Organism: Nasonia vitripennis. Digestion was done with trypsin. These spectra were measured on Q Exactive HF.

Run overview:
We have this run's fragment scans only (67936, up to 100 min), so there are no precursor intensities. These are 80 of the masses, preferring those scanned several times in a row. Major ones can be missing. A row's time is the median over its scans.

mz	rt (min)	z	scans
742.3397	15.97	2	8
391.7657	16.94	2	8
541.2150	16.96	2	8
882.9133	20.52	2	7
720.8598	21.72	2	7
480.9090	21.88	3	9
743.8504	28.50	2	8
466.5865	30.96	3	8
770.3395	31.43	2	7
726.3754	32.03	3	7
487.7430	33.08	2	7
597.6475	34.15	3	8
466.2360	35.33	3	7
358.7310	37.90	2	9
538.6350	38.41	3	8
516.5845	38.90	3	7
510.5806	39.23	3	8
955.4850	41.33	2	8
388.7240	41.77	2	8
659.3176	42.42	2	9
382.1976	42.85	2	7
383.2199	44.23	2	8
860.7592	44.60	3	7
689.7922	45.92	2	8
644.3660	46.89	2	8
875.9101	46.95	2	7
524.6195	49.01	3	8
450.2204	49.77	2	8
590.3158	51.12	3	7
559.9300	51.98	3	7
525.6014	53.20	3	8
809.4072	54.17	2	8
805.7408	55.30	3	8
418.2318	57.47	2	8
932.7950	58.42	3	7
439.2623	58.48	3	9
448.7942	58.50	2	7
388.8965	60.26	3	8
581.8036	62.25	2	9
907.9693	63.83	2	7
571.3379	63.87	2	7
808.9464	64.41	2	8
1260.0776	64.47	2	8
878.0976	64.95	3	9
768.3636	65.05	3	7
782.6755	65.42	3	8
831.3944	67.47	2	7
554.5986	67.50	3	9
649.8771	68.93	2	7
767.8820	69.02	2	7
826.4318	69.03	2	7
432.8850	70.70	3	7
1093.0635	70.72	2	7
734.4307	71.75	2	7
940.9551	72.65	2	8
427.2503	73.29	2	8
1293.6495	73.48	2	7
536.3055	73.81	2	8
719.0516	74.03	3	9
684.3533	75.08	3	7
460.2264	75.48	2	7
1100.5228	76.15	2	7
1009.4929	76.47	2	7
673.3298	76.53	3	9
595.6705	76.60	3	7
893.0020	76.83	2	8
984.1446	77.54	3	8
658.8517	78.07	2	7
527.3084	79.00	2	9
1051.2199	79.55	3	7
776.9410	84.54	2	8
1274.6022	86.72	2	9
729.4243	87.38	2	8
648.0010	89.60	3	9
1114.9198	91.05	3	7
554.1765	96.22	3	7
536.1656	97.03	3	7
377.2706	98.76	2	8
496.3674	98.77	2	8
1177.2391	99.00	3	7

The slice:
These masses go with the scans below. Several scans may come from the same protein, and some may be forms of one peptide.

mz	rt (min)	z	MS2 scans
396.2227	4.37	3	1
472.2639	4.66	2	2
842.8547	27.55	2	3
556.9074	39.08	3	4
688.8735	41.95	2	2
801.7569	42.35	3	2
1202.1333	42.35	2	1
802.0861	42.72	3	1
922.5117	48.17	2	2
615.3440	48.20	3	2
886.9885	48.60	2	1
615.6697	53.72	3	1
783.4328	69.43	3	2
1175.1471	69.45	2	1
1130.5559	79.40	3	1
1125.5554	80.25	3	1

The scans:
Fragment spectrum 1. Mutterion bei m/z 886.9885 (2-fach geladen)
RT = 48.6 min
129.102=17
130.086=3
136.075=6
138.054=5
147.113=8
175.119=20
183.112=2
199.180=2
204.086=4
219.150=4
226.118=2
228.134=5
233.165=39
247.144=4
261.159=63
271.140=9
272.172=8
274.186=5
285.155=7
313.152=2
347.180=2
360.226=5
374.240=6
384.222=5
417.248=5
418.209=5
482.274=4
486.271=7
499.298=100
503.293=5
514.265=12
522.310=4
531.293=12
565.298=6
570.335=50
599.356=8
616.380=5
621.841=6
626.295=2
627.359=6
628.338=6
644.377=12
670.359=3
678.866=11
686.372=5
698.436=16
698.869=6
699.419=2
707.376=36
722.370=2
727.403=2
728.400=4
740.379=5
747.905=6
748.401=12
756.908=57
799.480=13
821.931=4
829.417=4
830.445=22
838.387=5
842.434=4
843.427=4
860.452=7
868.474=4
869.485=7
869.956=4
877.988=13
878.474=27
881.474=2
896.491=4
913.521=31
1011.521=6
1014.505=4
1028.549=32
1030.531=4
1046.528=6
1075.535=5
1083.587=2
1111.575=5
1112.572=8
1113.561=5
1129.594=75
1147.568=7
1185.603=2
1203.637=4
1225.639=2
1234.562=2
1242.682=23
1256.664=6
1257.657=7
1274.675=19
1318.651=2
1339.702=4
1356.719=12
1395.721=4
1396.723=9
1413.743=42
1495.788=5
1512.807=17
Peak annotations: 499.298: y4; 1129.594: y10; 261.159: b2; 756.908: y14++; 570.335: y5; 1413.743: y13; 233.165: a2; 707.376: y13++; 1028.549: y9; 913.521: y8; 878.474: parent-NH3++; 1242.682: y11; 830.445: y15++; 175.119: y1; 1274.675: b12; 1512.807: y14; 698.436: y6; 799.480: y7; 877.988: parent-H2O++; 531.293: b5; 1356.719: y12; 644.377: b6; 748.401: y14-NH3++; 514.265: b5-NH3; 678.866: y12++; 271.140: int. VGN; 1396.723: y13-NH3; 1112.572: y10-NH3; 860.452: b8; 285.155: int. GNL; 1257.657: b12-NH3; 747.905: y14-H2O++; 698.869: y13-NH3++; 621.841: y11++; 565.298: y10++; 1256.664: b12-H2O; 1011.521: y9-NH3; 360.226: b3; 686.372: b13++; 1075.535: b10; 616.380: a6; 1111.575: y10-H2O; 274.186: y2; 384.222: int. VGNL; 417.248: b4; 1495.788: y14-NH3; 418.209: int. FVGN; 228.134: int. NL; 1339.702: y12-NH3; 247.144: int. FV; 821.931: y15-NH3++; 842.434: b8-H2O; 1395.721: y13-H2O; 728.400: b7-NH3; 482.274: y4-NH3; 843.427: b8-NH3; 219.150: int. FV-CO; 1203.637: b11; 896.491: y8-NH3; 670.359: y12-NH3++; 1225.639: y11-NH3; 226.118: int. PQ
Top hit: IFVGNLTDNTKAPQVR, 99%

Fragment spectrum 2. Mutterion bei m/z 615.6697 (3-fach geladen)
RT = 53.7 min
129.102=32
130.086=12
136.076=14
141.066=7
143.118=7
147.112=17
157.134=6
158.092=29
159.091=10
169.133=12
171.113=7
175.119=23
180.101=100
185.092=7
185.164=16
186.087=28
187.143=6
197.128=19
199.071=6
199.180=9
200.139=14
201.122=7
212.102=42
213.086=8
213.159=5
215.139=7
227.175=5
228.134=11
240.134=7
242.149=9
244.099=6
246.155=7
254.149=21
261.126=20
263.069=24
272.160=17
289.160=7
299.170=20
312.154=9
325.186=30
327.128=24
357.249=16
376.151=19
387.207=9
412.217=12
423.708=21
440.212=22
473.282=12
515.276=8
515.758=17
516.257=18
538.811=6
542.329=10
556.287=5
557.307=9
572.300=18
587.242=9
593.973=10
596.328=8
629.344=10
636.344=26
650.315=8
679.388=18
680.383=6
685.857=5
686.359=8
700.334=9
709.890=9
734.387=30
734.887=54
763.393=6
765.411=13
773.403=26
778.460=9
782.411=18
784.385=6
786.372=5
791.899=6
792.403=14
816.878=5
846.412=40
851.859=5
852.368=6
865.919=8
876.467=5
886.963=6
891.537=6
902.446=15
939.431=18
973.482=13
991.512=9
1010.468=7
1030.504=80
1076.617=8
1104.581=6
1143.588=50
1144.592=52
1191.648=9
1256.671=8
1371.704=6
Peak annotations: 129.102: y1-H2O; 158.092: a2; 186.087: b2; 636.344: b6-H2O; 299.170: b3; 679.388: y6; 147.112: y1; 357.249: y3; 765.411: y14-NH3++; 130.086: y1-NH3; 542.329: y5; 778.460: y7; 709.890: y13++; 1191.648: y11; 596.328: y11++; 1076.617: y10; 891.537: y8; 538.811: y10++
Top hit: NAIQNLN(deam)GQLVHGQPIK, 99%

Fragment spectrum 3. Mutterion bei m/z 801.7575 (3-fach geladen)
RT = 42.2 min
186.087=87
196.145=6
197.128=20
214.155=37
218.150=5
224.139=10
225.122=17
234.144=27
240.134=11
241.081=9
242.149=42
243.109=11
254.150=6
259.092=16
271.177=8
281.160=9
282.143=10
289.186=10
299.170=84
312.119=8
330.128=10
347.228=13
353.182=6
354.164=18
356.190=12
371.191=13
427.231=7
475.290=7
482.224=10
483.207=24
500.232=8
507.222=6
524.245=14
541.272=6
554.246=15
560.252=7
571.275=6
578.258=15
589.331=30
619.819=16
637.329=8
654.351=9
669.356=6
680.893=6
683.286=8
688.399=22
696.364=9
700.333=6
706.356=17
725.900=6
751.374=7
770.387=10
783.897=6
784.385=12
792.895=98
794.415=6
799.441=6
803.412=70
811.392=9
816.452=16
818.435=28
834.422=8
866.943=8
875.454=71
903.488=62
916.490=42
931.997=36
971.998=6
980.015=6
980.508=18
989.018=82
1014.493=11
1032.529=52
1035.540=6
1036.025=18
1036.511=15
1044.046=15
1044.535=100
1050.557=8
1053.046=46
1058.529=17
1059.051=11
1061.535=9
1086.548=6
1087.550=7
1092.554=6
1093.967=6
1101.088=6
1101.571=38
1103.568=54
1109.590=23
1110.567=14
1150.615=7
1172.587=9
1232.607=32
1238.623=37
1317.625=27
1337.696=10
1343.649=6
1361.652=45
Compared with scan 2, the neutral mass is about 558.26 Da heavier. Shared peaks include that scan's b2 and b3. Shifted by that mass, divided by the ion's charge: scan 2's y11++ to 875.454 (y16++ here), y13++ to 989.018 (y18++ here).
Peak annotations: 186.087: b2; 299.170: b3; 989.018: y18++; 875.454: y16++; 1053.046: y19++; 916.490: y8; 1101.571: y10; 1238.623: y11; 931.997: y17++; 818.435: y15++; 1109.590: y20++; 980.508: y18-NH3++; 706.356: y6; 619.819: y11++; 1044.046: y19-H2O++; 578.258: y5; 524.245: b5-NH3; 356.190: int. IQN; 243.109: int. QN; 282.143: b3-NH3; 1337.696: y12; 289.186: y3; 654.351: b6; 281.160: b3-H2O; 866.943: y16-NH3++; 271.177: a3; 637.329: b6-NH3; 751.374: b7-NH3; 560.252: y5-H2O; 427.231: b4; 669.356: y12++; 725.900: y13++; 541.272: b5; 980.015: y18-H2O++; 218.150: y2
Top hit: NAIQNLNGQLVHGQPIKC(cam)EAAK, 99%
Likely interfering peptide: QLEEAESQVNQLSK (2+, m/z 801.90): 234.144: y2; 242.149: b2; 347.228: y3; 371.191: b3; 500.232: b4; 571.275: b5; 589.331: y5; 688.399: y6; 816.452: y7; 903.488: y8; 1032.529: y9; 1103.568: y10; 1232.607: y11; 1361.652: y12

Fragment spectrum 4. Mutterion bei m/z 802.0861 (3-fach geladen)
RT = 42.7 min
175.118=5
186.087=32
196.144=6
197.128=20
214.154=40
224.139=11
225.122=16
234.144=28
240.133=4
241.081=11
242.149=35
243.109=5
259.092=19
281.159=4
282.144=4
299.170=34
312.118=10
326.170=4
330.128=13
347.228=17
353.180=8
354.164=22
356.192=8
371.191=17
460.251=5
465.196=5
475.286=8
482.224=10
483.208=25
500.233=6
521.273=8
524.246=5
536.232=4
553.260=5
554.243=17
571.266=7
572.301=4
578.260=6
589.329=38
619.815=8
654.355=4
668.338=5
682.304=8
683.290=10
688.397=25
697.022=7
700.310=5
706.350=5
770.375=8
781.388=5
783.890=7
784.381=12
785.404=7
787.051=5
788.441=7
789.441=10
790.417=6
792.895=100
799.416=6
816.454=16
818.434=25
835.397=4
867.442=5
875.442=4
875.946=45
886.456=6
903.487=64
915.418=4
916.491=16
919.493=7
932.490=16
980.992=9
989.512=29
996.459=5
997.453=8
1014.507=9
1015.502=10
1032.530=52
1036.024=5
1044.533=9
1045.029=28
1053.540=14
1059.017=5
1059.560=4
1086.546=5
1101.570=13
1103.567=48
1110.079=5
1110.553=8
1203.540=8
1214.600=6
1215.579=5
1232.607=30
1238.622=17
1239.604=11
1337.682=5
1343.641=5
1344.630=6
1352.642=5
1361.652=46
Against scan 3, the neutral mass is about 0.99 Da heavier. Shared peaks include scan 3's y5, y6, y8, y10, y11, y11++, y12 and y15++. Moved by the same mass, divided by the ion's charge: scan 3's y16++ to 875.946, y17++ to 932.490, y18++ to 989.512, y19++ to 1053.540, y20++ to 1110.079.
Peak annotations: 875.946: y16++; 299.170: b3; 186.087: b2; 989.512: y18++; 1045.029: y19-NH3++; 818.434: y15++; 1238.622: y11; 932.490: y17++; 916.491: y8; 1053.540: y19++; 1101.570: y10; 980.992: y18-NH3++; 356.192: int. IQN; 619.815: y11++; 578.260: y5; 867.442: y16-NH3++; 524.246: b5-NH3; 706.350: y6; 1110.079: y20++; 1337.682: y12; 654.355: b6; 281.159: b3-H2O; 282.144: b3-NH3
Top hit: NAIQNLN(deam)GQLVHGQPIKC(cam)EAAK, 98%

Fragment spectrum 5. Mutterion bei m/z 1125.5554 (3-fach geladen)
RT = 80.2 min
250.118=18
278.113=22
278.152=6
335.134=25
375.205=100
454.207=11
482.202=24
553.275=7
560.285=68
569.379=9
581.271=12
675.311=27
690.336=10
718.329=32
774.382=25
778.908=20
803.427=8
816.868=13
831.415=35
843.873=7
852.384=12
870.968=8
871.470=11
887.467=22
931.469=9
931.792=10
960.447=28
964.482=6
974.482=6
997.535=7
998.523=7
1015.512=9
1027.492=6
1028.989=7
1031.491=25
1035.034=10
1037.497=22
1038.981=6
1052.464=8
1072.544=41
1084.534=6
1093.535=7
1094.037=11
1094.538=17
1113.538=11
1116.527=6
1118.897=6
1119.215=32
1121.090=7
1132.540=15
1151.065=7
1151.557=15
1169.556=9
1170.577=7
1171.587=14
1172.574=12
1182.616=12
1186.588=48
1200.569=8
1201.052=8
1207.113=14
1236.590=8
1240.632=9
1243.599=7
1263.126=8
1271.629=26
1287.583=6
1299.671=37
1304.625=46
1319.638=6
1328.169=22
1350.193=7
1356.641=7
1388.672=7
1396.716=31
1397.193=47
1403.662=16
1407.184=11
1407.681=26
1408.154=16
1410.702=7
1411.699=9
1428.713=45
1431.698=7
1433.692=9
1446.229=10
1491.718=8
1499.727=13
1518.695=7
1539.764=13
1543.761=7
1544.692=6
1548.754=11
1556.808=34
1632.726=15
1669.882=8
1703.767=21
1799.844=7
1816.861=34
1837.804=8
Peak annotations: 375.205: y3; 560.285: y5; 1186.588: y11; 1428.713: y13; 1072.544: y10; 1299.671: y12; 831.415: b7; 1556.808: y14; 1816.861: b17; 718.329: b6; 1119.215: parent-NH3+++; 960.447: b8; 675.311: y6; 1407.681: b26++ isotope; 1271.629: y24++; 774.382: y7; 335.134: b3; 1031.491: b9; 482.202: b4; 1037.497: b19++; 887.467: y8; 278.113: b2; 1328.169: y25++; 1703.767: b16; 778.908: y14++; 250.118: a2; 1094.538: b20++ isotope; 1403.662: b13; 1132.540: b10; 1632.726: b15; 1207.113: y23++; 1171.587: y22++; 1499.727: b28++; 816.868: b15++; 581.271: b5; 852.384: b16++; 1407.184: b26++; 454.207: a4; 1094.037: b20++; 871.470: y16++ isotope; 1446.229: y27++; 690.336: a6; 1035.034: y19++; 1411.699: y13-NH3; 1169.556: y11-NH3; 870.968: y16++; 1669.882: y15; 843.873: b16-NH3++; 553.275: a5; 1028.989: b19-NH3++; 1243.599: b23++; 1151.065: b21++; 1410.702: y13-H2O; 278.152: y2
Top hit: NYGFVHLEATGDVNDAIKELNGQIVDGQPMK at M+2, 99%

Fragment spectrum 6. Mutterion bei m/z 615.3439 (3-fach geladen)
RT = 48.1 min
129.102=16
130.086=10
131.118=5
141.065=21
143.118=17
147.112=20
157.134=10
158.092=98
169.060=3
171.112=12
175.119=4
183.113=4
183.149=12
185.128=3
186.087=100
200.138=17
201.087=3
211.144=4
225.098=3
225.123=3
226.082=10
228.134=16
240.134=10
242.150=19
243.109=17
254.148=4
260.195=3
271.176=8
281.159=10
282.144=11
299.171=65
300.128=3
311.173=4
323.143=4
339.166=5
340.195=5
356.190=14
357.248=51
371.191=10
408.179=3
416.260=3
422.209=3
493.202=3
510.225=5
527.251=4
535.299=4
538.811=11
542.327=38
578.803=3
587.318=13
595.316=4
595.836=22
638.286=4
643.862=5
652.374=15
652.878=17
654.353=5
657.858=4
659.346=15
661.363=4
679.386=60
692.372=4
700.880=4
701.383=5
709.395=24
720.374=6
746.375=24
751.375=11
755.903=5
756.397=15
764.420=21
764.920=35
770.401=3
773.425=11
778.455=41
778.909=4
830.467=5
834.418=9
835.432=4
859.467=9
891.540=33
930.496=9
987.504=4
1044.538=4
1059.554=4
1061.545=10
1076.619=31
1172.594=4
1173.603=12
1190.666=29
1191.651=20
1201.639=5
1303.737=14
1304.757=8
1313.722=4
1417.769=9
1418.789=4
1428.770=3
Against scan 2, this peptide measures about 0.98 Da lighter. Shared peaks include that scan's y1, y3, y5, y6, y7, y8, y10 and y10++. Shifted by that mass, divided by the ion's charge: scan 2's y11 to 1190.666, y11++ to 595.836, y13++ to 709.395.
Peak annotations: 186.087: b2; 158.092: a2; 299.171: b3; 679.386: y6; 357.248: y3; 778.455: y7; 542.327: y5; 764.920: y14-NH3++; 891.540: y8; 1076.619: y10; 1190.666: y11; 709.395: y13++; 595.836: y11++; 147.112: y1; 242.150: int. IQ; 200.138: int. NL-CO; 243.109: int. QN; 652.878: y12++ isotope; 228.134: int. NL; 129.102: y1-H2O; 652.374: y12++; 356.190: int. IQN; 1303.737: y12; 587.318: y11-NH3++; 183.149: int. PI-CO; 773.425: y14++; 751.375: b7-NH3; 538.811: y10++; 282.144: b3-NH3; 157.134: int. AI-CO; 130.086: y1-NH3; 281.159: b3-H2O; 1417.769: y13; 271.176: a3; 701.383: y13-NH3++ isotope; 654.353: b6; 340.195: y6++; 643.862: y12-NH3++; 323.143: int. HGQ; 700.880: y13-NH3++; 211.144: int. PI; 300.128: int. NGQ; 169.060: b2-NH3; 185.128: int. AI; 260.195: y2
Top hit: NAIQNLNGQLVHGQPIK, 99%

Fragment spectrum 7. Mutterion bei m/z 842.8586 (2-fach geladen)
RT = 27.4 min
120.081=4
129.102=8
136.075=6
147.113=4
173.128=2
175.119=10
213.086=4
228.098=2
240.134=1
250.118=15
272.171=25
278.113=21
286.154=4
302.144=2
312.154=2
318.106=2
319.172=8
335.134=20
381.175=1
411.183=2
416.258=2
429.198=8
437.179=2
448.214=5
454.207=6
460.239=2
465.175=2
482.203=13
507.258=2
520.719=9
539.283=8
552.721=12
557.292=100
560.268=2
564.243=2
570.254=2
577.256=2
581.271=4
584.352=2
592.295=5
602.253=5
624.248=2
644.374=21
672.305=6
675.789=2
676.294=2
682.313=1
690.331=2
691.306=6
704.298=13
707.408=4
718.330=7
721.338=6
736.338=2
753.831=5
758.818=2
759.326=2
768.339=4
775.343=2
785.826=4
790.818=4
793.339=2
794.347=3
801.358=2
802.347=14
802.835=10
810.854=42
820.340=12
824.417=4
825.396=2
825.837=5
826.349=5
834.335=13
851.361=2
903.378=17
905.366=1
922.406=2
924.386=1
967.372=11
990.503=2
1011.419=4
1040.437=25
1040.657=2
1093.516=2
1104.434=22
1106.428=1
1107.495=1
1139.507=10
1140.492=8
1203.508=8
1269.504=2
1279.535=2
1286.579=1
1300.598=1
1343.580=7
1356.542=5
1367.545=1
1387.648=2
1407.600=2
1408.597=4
Peak annotations: 810.854: parent-CH4SO++; 1040.437: y9-CH4SO; 1104.434: y9; 278.113: b2; 335.134: b3; 903.378: y8-CH4SO; 250.118: a2; 482.203: b4; 834.335: parent-NH3++; 704.298: y12++; 552.721: y9++; 820.340: y7; 967.372: y8; 1139.507: y10-CH4SO; 175.119: y1; 520.719: y9-CH4SO++; 1203.508: y10; 319.172: y3; 718.330: b6; 672.305: y12-CH4SO++; 454.207: a4; 136.075: imm(Y); 753.831: y13-CH4SO++; 448.214: y4; 602.253: y10++; 785.826: y13++; 581.271: b5; 120.081: imm(F); 690.331: a6; 676.294: y11++ isotope; 1407.600: y12; 318.106: b3-NH3; 302.144: y3-NH3; 465.175: b4-NH3; 570.254: y10-CH4SO++; 675.789: y11++; 564.243: b5-NH3; 577.256: y5; 1286.579: y11-CH4SO
Top hit: NYGFVHM(ox)ENEESGR, 99%

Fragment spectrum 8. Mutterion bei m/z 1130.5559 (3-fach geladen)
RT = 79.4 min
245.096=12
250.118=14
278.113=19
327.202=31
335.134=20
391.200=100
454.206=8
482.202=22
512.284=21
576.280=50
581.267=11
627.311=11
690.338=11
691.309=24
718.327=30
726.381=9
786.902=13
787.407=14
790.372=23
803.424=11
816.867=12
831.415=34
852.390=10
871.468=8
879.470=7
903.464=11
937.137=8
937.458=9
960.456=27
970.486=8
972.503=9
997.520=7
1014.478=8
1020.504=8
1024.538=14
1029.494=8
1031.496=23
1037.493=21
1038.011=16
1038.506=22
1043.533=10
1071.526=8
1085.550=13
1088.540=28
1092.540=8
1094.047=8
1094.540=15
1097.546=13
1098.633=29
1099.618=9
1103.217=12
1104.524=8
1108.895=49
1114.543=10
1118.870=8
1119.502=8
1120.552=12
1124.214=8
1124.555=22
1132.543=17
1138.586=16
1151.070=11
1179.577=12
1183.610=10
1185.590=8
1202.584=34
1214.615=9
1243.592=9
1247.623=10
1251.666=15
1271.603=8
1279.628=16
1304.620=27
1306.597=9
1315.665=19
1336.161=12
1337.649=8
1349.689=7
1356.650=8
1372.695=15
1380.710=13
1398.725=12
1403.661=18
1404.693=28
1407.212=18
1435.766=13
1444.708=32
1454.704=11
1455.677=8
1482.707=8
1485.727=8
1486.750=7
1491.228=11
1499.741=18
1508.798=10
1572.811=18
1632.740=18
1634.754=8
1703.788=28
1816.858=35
Peak annotations: 391.200: y3; 576.280: y5; 1108.895: parent-CH4SO+++; 1816.858: b17; 1202.584: y11; 831.415: b7; 1444.708: y13; 327.202: y3-CH4SO; 718.327: b6; 1404.693: y26++; 1088.540: y10; 1703.788: b16; 960.456: b8; 691.309: y6; 790.372: y7; 1031.496: b9; 1124.555: parent-NH3+++; 482.202: b4; 1037.493: b19++; 512.284: y5-CH4SO; 335.134: b3; 278.113: b2; 1315.665: y12; 1407.212: b26++; 1403.661: b13; 1499.741: b28++; 1572.811: y14; 1632.740: b15; 1132.543: b10; 1138.586: y11-CH4SO; 1279.628: y24++; 1094.540: b20++ isotope; 1251.666: y12-CH4SO; 1372.695: y26-CH4SO++; 1024.538: y10-CH4SO; 787.407: y14++ isotope; 250.118: a2; 1380.710: y13-CH4SO; 786.902: y14++; 1120.552: y21-NH3++; 245.096: int. PM(ox); 1336.161: y25++; 816.867: b15++; 1179.577: b22++; 581.267: b5; 1151.070: b21++; 903.464: y8; 627.311: y6-CH4SO; 690.338: a6; 803.424: a7; 1491.228: b28-NH3++; 1508.798: y14-CH4SO; 1247.623: y24-CH4SO++; 1114.543: b10-H2O; 852.390: b16++; 1243.592: b23++; 726.381: y7-CH4SO; 1014.478: b9-NH3; 1094.047: b20++; 1071.526: y10-NH3; 454.206: a4; 1124.214: parent-H2O+++; 1349.689: b25++
Top hit: NYGFVHLEATGDVNDAIKELNGQIVDGQPM(ox)K at M+1, 98%

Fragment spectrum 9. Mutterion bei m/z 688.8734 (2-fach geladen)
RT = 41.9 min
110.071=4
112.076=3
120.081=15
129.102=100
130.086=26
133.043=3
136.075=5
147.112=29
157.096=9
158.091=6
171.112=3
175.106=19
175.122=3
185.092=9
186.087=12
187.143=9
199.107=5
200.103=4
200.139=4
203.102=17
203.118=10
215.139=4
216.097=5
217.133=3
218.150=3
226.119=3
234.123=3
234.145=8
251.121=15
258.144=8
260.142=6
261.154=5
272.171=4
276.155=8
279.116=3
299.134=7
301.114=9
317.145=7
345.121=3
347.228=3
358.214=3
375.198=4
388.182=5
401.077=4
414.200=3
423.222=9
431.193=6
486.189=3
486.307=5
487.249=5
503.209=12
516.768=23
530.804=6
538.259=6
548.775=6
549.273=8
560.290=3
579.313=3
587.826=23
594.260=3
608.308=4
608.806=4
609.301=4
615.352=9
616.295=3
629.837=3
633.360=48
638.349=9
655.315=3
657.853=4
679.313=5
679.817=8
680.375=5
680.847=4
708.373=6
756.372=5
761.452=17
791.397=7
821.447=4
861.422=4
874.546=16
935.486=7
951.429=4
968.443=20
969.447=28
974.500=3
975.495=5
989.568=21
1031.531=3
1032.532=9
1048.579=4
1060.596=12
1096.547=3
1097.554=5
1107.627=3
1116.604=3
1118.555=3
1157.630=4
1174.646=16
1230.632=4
Peak annotations: 129.102: y1-H2O; 633.360: y5; 147.112: y1; 130.086: y1-NH3; 587.826: y10++; 989.568: y8; 175.106: a2; 761.452: y6; 203.102: b2; 1174.646: y10; 874.546: y7; 120.081: imm(F); 186.087: int. NA; 503.209: b5; 1060.596: y9; 185.092: b2-H2O; 301.114: int. NAD; 615.352: y5-H2O; 423.222: y3; 638.349: y11++; 258.144: y2-H2O; 276.155: y2; 317.145: b3; 299.134: b3-H2O; 530.804: y9++; 158.091: int. NA-CO; 388.182: b4; 216.097: int. TN; 486.307: int. KPLF; 1230.632: b11; 616.295: b6; 579.313: y10-NH3++; 414.200: int. NADI; 358.214: int. PLF; 629.837: y11-NH3++
Top hit: TTNADIKPLFEK, 99%
Likely interfering peptide: FMKPDFAYNNK (2+, m/z 687.83): 261.154: y2; 279.116: b2; 375.198: y3; 538.259: y4; 609.301: y5; 968.443: y8; 1096.547: y9

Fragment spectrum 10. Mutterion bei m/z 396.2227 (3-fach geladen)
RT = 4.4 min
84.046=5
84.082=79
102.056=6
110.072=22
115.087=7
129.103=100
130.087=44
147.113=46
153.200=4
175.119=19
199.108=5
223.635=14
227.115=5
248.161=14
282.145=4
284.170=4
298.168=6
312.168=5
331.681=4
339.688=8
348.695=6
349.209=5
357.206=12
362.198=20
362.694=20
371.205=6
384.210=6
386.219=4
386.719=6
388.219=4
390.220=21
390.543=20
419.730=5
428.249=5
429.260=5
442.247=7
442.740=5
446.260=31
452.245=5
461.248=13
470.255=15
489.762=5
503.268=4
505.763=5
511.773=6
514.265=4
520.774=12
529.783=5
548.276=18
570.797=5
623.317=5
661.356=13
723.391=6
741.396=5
Peak annotations: 129.103: y1-H2O; 84.082: imm(K-NH3); 147.113: y1; 130.087: y1-NH3; 446.260: y4; 390.220: parent-H2O+++; 362.198: b7-H2O++; 362.694: b7-NH3++; 390.543: parent-NH3+++; 470.255: b9++; 248.161: y2; 223.635: y4++; 461.248: b9-H2O++; 661.356: y6; 520.774: b10++; 371.205: b7++; 723.391: b7-H2O; 511.773: b10-H2O++; 741.396: b7; 199.108: int. TP; 419.730: b8++; 349.209: y3; 428.249: y4-H2O; 312.168: b6-NH3++; 429.260: b4; 227.115: b2-NH3
Top hit: SRKGPNTPTTK, 99%

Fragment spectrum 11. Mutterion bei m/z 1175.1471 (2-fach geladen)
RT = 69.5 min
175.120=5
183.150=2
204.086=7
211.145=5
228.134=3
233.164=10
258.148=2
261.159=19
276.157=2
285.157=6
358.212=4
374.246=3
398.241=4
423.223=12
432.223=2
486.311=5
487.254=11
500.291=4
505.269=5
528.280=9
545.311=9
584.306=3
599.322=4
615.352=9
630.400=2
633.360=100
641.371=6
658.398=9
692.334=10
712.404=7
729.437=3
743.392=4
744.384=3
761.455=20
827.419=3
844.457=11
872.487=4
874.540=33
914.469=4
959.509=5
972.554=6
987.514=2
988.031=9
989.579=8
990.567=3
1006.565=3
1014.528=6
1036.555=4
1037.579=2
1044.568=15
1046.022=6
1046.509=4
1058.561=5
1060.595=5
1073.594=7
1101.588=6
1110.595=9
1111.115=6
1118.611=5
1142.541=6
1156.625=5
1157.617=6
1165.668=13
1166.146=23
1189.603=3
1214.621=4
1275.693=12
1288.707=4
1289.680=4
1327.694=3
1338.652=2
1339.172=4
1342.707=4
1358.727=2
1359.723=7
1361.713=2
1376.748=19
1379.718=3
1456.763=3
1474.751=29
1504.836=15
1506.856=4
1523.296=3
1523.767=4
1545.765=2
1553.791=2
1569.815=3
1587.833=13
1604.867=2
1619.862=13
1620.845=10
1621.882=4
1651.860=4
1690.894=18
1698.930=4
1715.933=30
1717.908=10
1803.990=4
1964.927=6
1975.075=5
Peak annotations: 633.360: y5; 874.540: y7; 1715.933: b16; 1474.751: b14; 1166.146: parent-NH3++; 761.455: y6; 261.159: b2; 1376.748: y12; 1690.894: y15; 1044.568: y19++; 1504.836: y13; 1619.862: y14; 1587.833: b15; 423.223: y3; 1275.693: y11; 844.457: b8; 487.254: int. PLFE; 233.164: a2; 615.352: y5-H2O; 528.280: b5-NH3; 988.031: y18++; 545.311: b5; 658.398: b6; 989.579: y8; 1073.594: b10; 1359.723: b13; 712.404: b7-NH3; 641.371: b6-NH3; 1157.617: b11-NH3; 1101.588: b20++; 285.157: int. IGN; 972.554: b9; 211.145: int. PL; 959.509: y17++; 1156.625: b11-H2O; 486.311: int. KPLF; 1060.595: y9; 1975.075: y18; 358.212: int. PLF; 1698.930: b16-NH3; 398.241: int. IGNL; 1288.707: b12; 1342.707: b13-NH3; 1803.990: y16; 1456.763: b14-H2O; 729.437: b7; 374.246: b3; 1569.815: b15-H2O; 228.134: int. NL; 827.419: b8-NH3; 183.150: int. PL-CO; 1358.727: y12-H2O; 630.400: a6; 432.223: int. FIGN; 276.157: y2; 258.148: y2-H2O
Top hit: IFIGNLADKTTNADIKPLFEK at M+1, 99%

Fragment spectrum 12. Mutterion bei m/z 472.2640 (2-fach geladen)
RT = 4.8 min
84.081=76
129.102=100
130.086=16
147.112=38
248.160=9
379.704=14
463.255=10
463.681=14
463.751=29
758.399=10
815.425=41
Peak annotations: 129.102: y1-H2O; 84.081: imm(K-NH3); 815.425: y8; 147.112: y1; 463.751: parent-NH3++; 130.086: y1-NH3; 379.704: y7++; 758.399: y7; 463.255: parent-H2O++; 248.160: y2
Top hit: KGPNTPTTK, 99%

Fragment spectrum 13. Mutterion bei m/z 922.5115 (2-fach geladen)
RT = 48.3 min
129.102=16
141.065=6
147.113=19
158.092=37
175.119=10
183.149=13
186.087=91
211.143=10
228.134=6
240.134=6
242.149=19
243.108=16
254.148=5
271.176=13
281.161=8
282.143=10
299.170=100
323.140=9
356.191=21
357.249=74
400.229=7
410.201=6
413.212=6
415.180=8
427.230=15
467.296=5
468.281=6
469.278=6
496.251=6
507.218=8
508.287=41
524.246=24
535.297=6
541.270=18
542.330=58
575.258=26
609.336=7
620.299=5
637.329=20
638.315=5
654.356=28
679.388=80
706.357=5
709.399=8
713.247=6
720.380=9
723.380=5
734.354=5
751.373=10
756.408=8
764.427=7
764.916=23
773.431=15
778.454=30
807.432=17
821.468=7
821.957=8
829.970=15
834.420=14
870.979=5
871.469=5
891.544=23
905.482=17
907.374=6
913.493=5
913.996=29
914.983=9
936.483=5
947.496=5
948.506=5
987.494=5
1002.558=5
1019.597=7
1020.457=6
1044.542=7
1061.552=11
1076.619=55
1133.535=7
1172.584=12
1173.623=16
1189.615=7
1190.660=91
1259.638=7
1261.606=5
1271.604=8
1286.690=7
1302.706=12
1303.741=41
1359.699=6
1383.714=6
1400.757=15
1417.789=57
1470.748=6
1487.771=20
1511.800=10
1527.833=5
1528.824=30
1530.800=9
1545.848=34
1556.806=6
The same neutral mass as scan 6, at another charge and at about the same time. The peaks in common include scan 6's y7, y8, y10, y11, y12, y13, y13++ and y14++.
Peak annotations: 299.170: b3; 186.087: b2; 1190.660: y11; 679.388: y6; 357.249: y3; 542.330: y5; 1417.789: y13; 1076.619: y10; 1303.741: y12; 158.092: a2; 1545.848: y14; 1528.824: y14-NH3; 778.454: y7; 913.996: parent-NH3++; 654.356: b6; 524.246: b5-NH3; 764.916: y14-NH3++; 891.544: y8; 356.191: int. IQN; 1487.771: b14; 637.329: b6-NH3; 147.113: y1; 242.149: int. IQ; 541.270: b5; 243.108: int. QN; 129.102: y1-H2O; 1400.757: y13-NH3; 773.431: y14++; 427.230: b4; 829.970: y15++; 271.176: a3; 183.149: int. PI-CO; 211.143: int. PI; 751.373: b7-NH3; 282.143: b3-NH3; 281.161: b3-H2O; 709.399: y13++; 1019.597: y9; 468.281: y4-NH3; 1359.699: b13; 1470.748: b14-NH3; 413.212: int. LNGQ; 469.278: int. IQNL; 228.134: int. NL; 410.201: b4-NH3; 467.296: y4-H2O
Top hit: NAIQNLNGQLVHGQPIK, 99%

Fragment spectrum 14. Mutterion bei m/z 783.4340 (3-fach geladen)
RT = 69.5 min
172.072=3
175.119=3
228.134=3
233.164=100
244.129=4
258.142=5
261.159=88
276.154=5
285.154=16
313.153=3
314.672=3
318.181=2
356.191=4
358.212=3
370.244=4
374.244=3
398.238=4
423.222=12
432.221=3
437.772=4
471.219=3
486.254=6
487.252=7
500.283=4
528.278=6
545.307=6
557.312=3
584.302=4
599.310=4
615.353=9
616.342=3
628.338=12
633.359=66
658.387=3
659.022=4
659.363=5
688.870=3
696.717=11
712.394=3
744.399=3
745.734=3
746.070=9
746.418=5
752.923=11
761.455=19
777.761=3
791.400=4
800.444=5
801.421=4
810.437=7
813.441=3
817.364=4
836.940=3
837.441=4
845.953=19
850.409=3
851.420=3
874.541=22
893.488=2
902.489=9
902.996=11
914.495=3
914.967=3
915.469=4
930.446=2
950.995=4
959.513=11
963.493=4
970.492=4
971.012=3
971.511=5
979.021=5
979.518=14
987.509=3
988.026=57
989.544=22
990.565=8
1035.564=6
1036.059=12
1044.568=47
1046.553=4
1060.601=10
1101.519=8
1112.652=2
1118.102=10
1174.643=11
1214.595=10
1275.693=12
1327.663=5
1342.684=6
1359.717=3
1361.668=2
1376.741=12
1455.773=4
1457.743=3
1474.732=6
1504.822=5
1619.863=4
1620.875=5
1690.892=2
Relative to scan 9, the neutral mass is about 971.55 Da heavier. The peaks in common include that scan's y2, y3, y5, y6, y7 and y9. Moved by the same mass: scan 9's b2 to 1174.643 (b11 here), b4 to 1359.717 (b13 here), b5 to 1474.732 (b14 here).
Peak annotations: 233.164: a2; 261.159: b2; 633.359: y5; 988.026: y18++; 1044.568: y19++; 874.541: y7; 761.455: y6; 845.953: y15++; 285.154: int. IGN; 979.518: y18-NH3++; 1376.741: y12; 1275.693: y11; 1036.059: y19-NH3++; 423.222: y3; 902.996: y16++ isotope; 752.923: y13++; 1174.643: b11; 696.717: y19+++; 959.513: y17++; 1060.601: y9; 1118.102: y20++; 902.489: y16++; 615.353: y5-H2O; 746.070: y20+++ isotope; 487.252: int. PLFE; 810.437: y14++; 1474.732: b14; 528.278: b5-NH3; 1342.684: b13-NH3; 545.307: b5; 1035.564: y19-H2O++; 258.142: y2-H2O; 979.021: y18-H2O++; 276.154: y2; 1620.875: y14 isotope; 1504.822: y13; 1619.863: y14; 437.772: y7++; 356.191: int. GNLA; 837.441: y15-NH3++; 659.022: y18+++; 801.421: y14-H2O++; 950.995: y17-NH3++; 398.238: int. IGNL; 244.129: int. DK; 712.394: b7-NH3; 745.734: y20+++; 744.399: y13-NH3++; 228.134: int. NL; 432.221: int. FIGN; 172.072: int. GN; 658.387: b6; 1359.717: b13; 358.212: int. PLF; 836.940: y15-H2O++; 688.870: y12++; 374.244: b3; 777.761: parent-NH3+++; 893.488: y16-H2O++; 1690.892: y15; 318.181: int. FIG
Top hit: IFIGNLADKTTNADIKPLFEK, 99%

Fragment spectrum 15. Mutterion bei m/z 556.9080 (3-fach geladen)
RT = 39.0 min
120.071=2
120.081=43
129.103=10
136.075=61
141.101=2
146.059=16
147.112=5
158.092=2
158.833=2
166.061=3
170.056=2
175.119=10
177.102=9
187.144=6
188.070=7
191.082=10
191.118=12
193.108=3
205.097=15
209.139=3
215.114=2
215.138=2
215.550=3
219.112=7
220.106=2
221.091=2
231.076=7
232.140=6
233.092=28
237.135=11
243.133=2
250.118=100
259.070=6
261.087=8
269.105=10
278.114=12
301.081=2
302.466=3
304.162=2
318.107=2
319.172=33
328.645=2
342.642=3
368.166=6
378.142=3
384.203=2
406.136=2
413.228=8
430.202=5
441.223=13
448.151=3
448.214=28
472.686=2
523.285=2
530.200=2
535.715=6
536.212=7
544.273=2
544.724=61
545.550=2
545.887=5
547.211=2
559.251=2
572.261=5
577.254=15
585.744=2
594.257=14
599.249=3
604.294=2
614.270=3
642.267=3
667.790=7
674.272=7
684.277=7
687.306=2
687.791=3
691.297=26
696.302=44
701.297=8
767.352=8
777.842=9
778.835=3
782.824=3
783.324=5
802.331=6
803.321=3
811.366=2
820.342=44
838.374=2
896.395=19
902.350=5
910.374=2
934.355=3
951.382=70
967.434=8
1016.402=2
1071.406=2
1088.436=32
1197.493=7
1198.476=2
Compared with scan 7, the neutral mass is about 16.00 Da lighter. Shared peaks include scan 7's b2, y1, y3, y4, y5 and y7. Shifted by that mass, divided by the ion's charge: that scan's y8 to 951.382, y9 to 1088.436, y9++ to 544.724, y10++ to 594.257, y11++ to 667.790.
Peak annotations: 250.118: a2; 951.382: y8; 136.075: imm(Y); 544.724: y9++; 820.342: y7; 696.302: y12++; 120.081: imm(F); 319.172: y3; 1088.436: y9; 448.214: y4; 691.297: y6; 205.097: int. GF; 577.254: y5; 594.257: y10++; 441.223: int. GFVH; 278.114: b2; 237.135: int. VH; 175.119: y1; 269.105: int. HM; 177.102: int. GF-CO; 701.297: b6-NH3; 261.087: b2-NH3; 674.272: y6-NH3; 667.790: y11++; 536.212: y9-NH3++; 535.715: y9-H2O++; 232.140: y2; 802.331: y7-H2O; 430.202: y4-H2O; 803.321: y7-NH3; 687.791: y12-NH3++; 934.355: y8-NH3; 209.139: int. VH-CO; 304.162: int. GFV; 559.251: y5-H2O; 221.091: int. YG; 158.092: y1-NH3; 1071.406: y9-NH3; 384.203: int. FVH; 585.744: y10-NH3++; 318.107: b3-NH3; 215.114: y2-NH3
Top hit: NYGFVHMENEESGR, 99%

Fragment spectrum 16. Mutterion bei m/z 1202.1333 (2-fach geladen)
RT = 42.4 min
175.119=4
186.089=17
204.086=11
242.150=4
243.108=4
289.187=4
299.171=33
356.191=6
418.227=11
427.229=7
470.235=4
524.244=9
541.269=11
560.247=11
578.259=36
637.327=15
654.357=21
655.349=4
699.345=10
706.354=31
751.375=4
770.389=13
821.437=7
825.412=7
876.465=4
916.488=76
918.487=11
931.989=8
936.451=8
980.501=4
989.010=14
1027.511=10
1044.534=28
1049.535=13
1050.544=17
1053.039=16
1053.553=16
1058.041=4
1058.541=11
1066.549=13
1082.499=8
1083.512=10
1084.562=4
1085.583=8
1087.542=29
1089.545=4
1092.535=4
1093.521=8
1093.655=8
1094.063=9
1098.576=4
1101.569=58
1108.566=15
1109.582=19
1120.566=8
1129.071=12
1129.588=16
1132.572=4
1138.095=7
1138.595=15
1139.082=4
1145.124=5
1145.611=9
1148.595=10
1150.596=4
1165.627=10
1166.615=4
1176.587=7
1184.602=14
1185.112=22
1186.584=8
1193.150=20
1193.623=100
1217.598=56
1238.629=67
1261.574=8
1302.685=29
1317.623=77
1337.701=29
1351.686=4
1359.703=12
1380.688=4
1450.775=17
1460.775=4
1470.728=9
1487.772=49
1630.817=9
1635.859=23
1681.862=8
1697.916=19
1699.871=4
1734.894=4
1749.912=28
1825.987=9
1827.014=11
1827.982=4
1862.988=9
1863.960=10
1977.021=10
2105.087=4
Same neutral mass as scan 3, at another charge and at about the same time. The peaks in common include that scan's y8, y10, y11, y12, y17++, y18++, y19++ and y20++.
Peak annotations: 1193.623: parent-NH3++; 916.488: y8; 1238.629: y11; 1101.569: y10; 1487.772: b14; 578.259: y5; 299.171: b3; 706.354: y6; 1302.685: b12; 1337.701: y12; 1044.534: y9; 1749.912: y16; 1635.859: y15; 654.357: b6; 1697.916: b16; 1109.582: y20++; 186.089: b2; 1450.775: y13; 1053.039: y19++; 637.327: b6-NH3; 989.010: y18++; 1066.549: b10; 1049.535: b10-NH3; 1129.071: b21++; 1359.703: b13; 418.227: y4; 560.247: y5-H2O; 541.269: b5; 1977.021: y18; 1027.511: y9-NH3; 1165.627: b11; 1148.595: b11-NH3; 699.345: int. PIKC(cam)EA; 524.244: b5-NH3; 1862.988: y17; 1470.728: b14-NH3; 1825.987: b17; 936.451: b9-NH3; 931.989: y17++; 1120.566: b21-NH3++; 825.412: b8; 427.229: b4; 356.191: int. IQN; 1145.124: y21++; 289.187: y3; 751.375: b7-NH3; 980.501: y18-NH3++; 1084.562: y10-NH3; 2105.087: y19; 1058.041: b19++; 243.108: int. QN; 242.150: int. IQ; 470.235: int. QNLN
Top hit: NAIQNLNGQLVHGQPIKC(cam)EAAK, 99%

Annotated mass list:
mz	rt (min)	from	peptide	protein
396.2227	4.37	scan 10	SRKGPNTPTTK	adenosine kinase (A0A7M7QQM6)
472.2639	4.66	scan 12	KGPNTPTTK	adenosine kinase (A0A7M7QQM6)
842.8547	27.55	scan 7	NYGFVHM(ox)ENEESGR	adenosine kinase (A0A7M7QQM6)
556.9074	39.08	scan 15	NYGFVHMENEESGR	adenosine kinase (A0A7M7QQM6)
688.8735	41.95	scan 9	TTNADIKPLFEK	adenosine kinase (A0A7M7QQM6)
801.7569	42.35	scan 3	NAIQNLNGQLVHGQPIKC(cam)EAAK	adenosine kinase (A0A7M7QQM6)
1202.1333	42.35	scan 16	NAIQNLNGQLVHGQPIKC(cam)EAAK	adenosine kinase (A0A7M7QQM6)
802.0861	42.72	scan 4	NAIQNLN(deam)GQLVHGQPIKC(cam)EAAK	adenosine kinase (A0A7M7QQM6)
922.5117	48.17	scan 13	NAIQNLNGQLVHGQPIK	adenosine kinase (A0A7M7QQM6)
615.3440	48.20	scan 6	NAIQNLNGQLVHGQPIK	adenosine kinase (A0A7M7QQM6)
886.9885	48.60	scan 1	IFVGNLTDNTKAPQVR	adenosine kinase (A0A7M7QQM6)
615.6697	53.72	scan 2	NAIQNLN(deam)GQLVHGQPIK	adenosine kinase (A0A7M7QQM6)
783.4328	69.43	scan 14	IFIGNLADKTTNADIKPLFEK	adenosine kinase (A0A7M7QQM6)
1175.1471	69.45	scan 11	IFIGNLADKTTNADIKPLFEK at M+1	adenosine kinase (A0A7M7QQM6)
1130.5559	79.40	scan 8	NYGFVHLEATGDVNDAIKELNGQIVDGQPM(ox)K at M+1	adenosine kinase (A0A7M7QQM6)
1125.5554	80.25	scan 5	NYGFVHLEATGDVNDAIKELNGQIVDGQPMK at M+2	adenosine kinase (A0A7M7QQM6)

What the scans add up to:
- Scans 1, 2, 3, 4, 5, 6, 7, 8, 9, 10, 11, 12, 13, 14, 15 and 16: 9 peptides of adenosine kinase (A0A7M7QQM6). These scans cover residues 12-32, 44-106 and 123-153 of its 639 residues.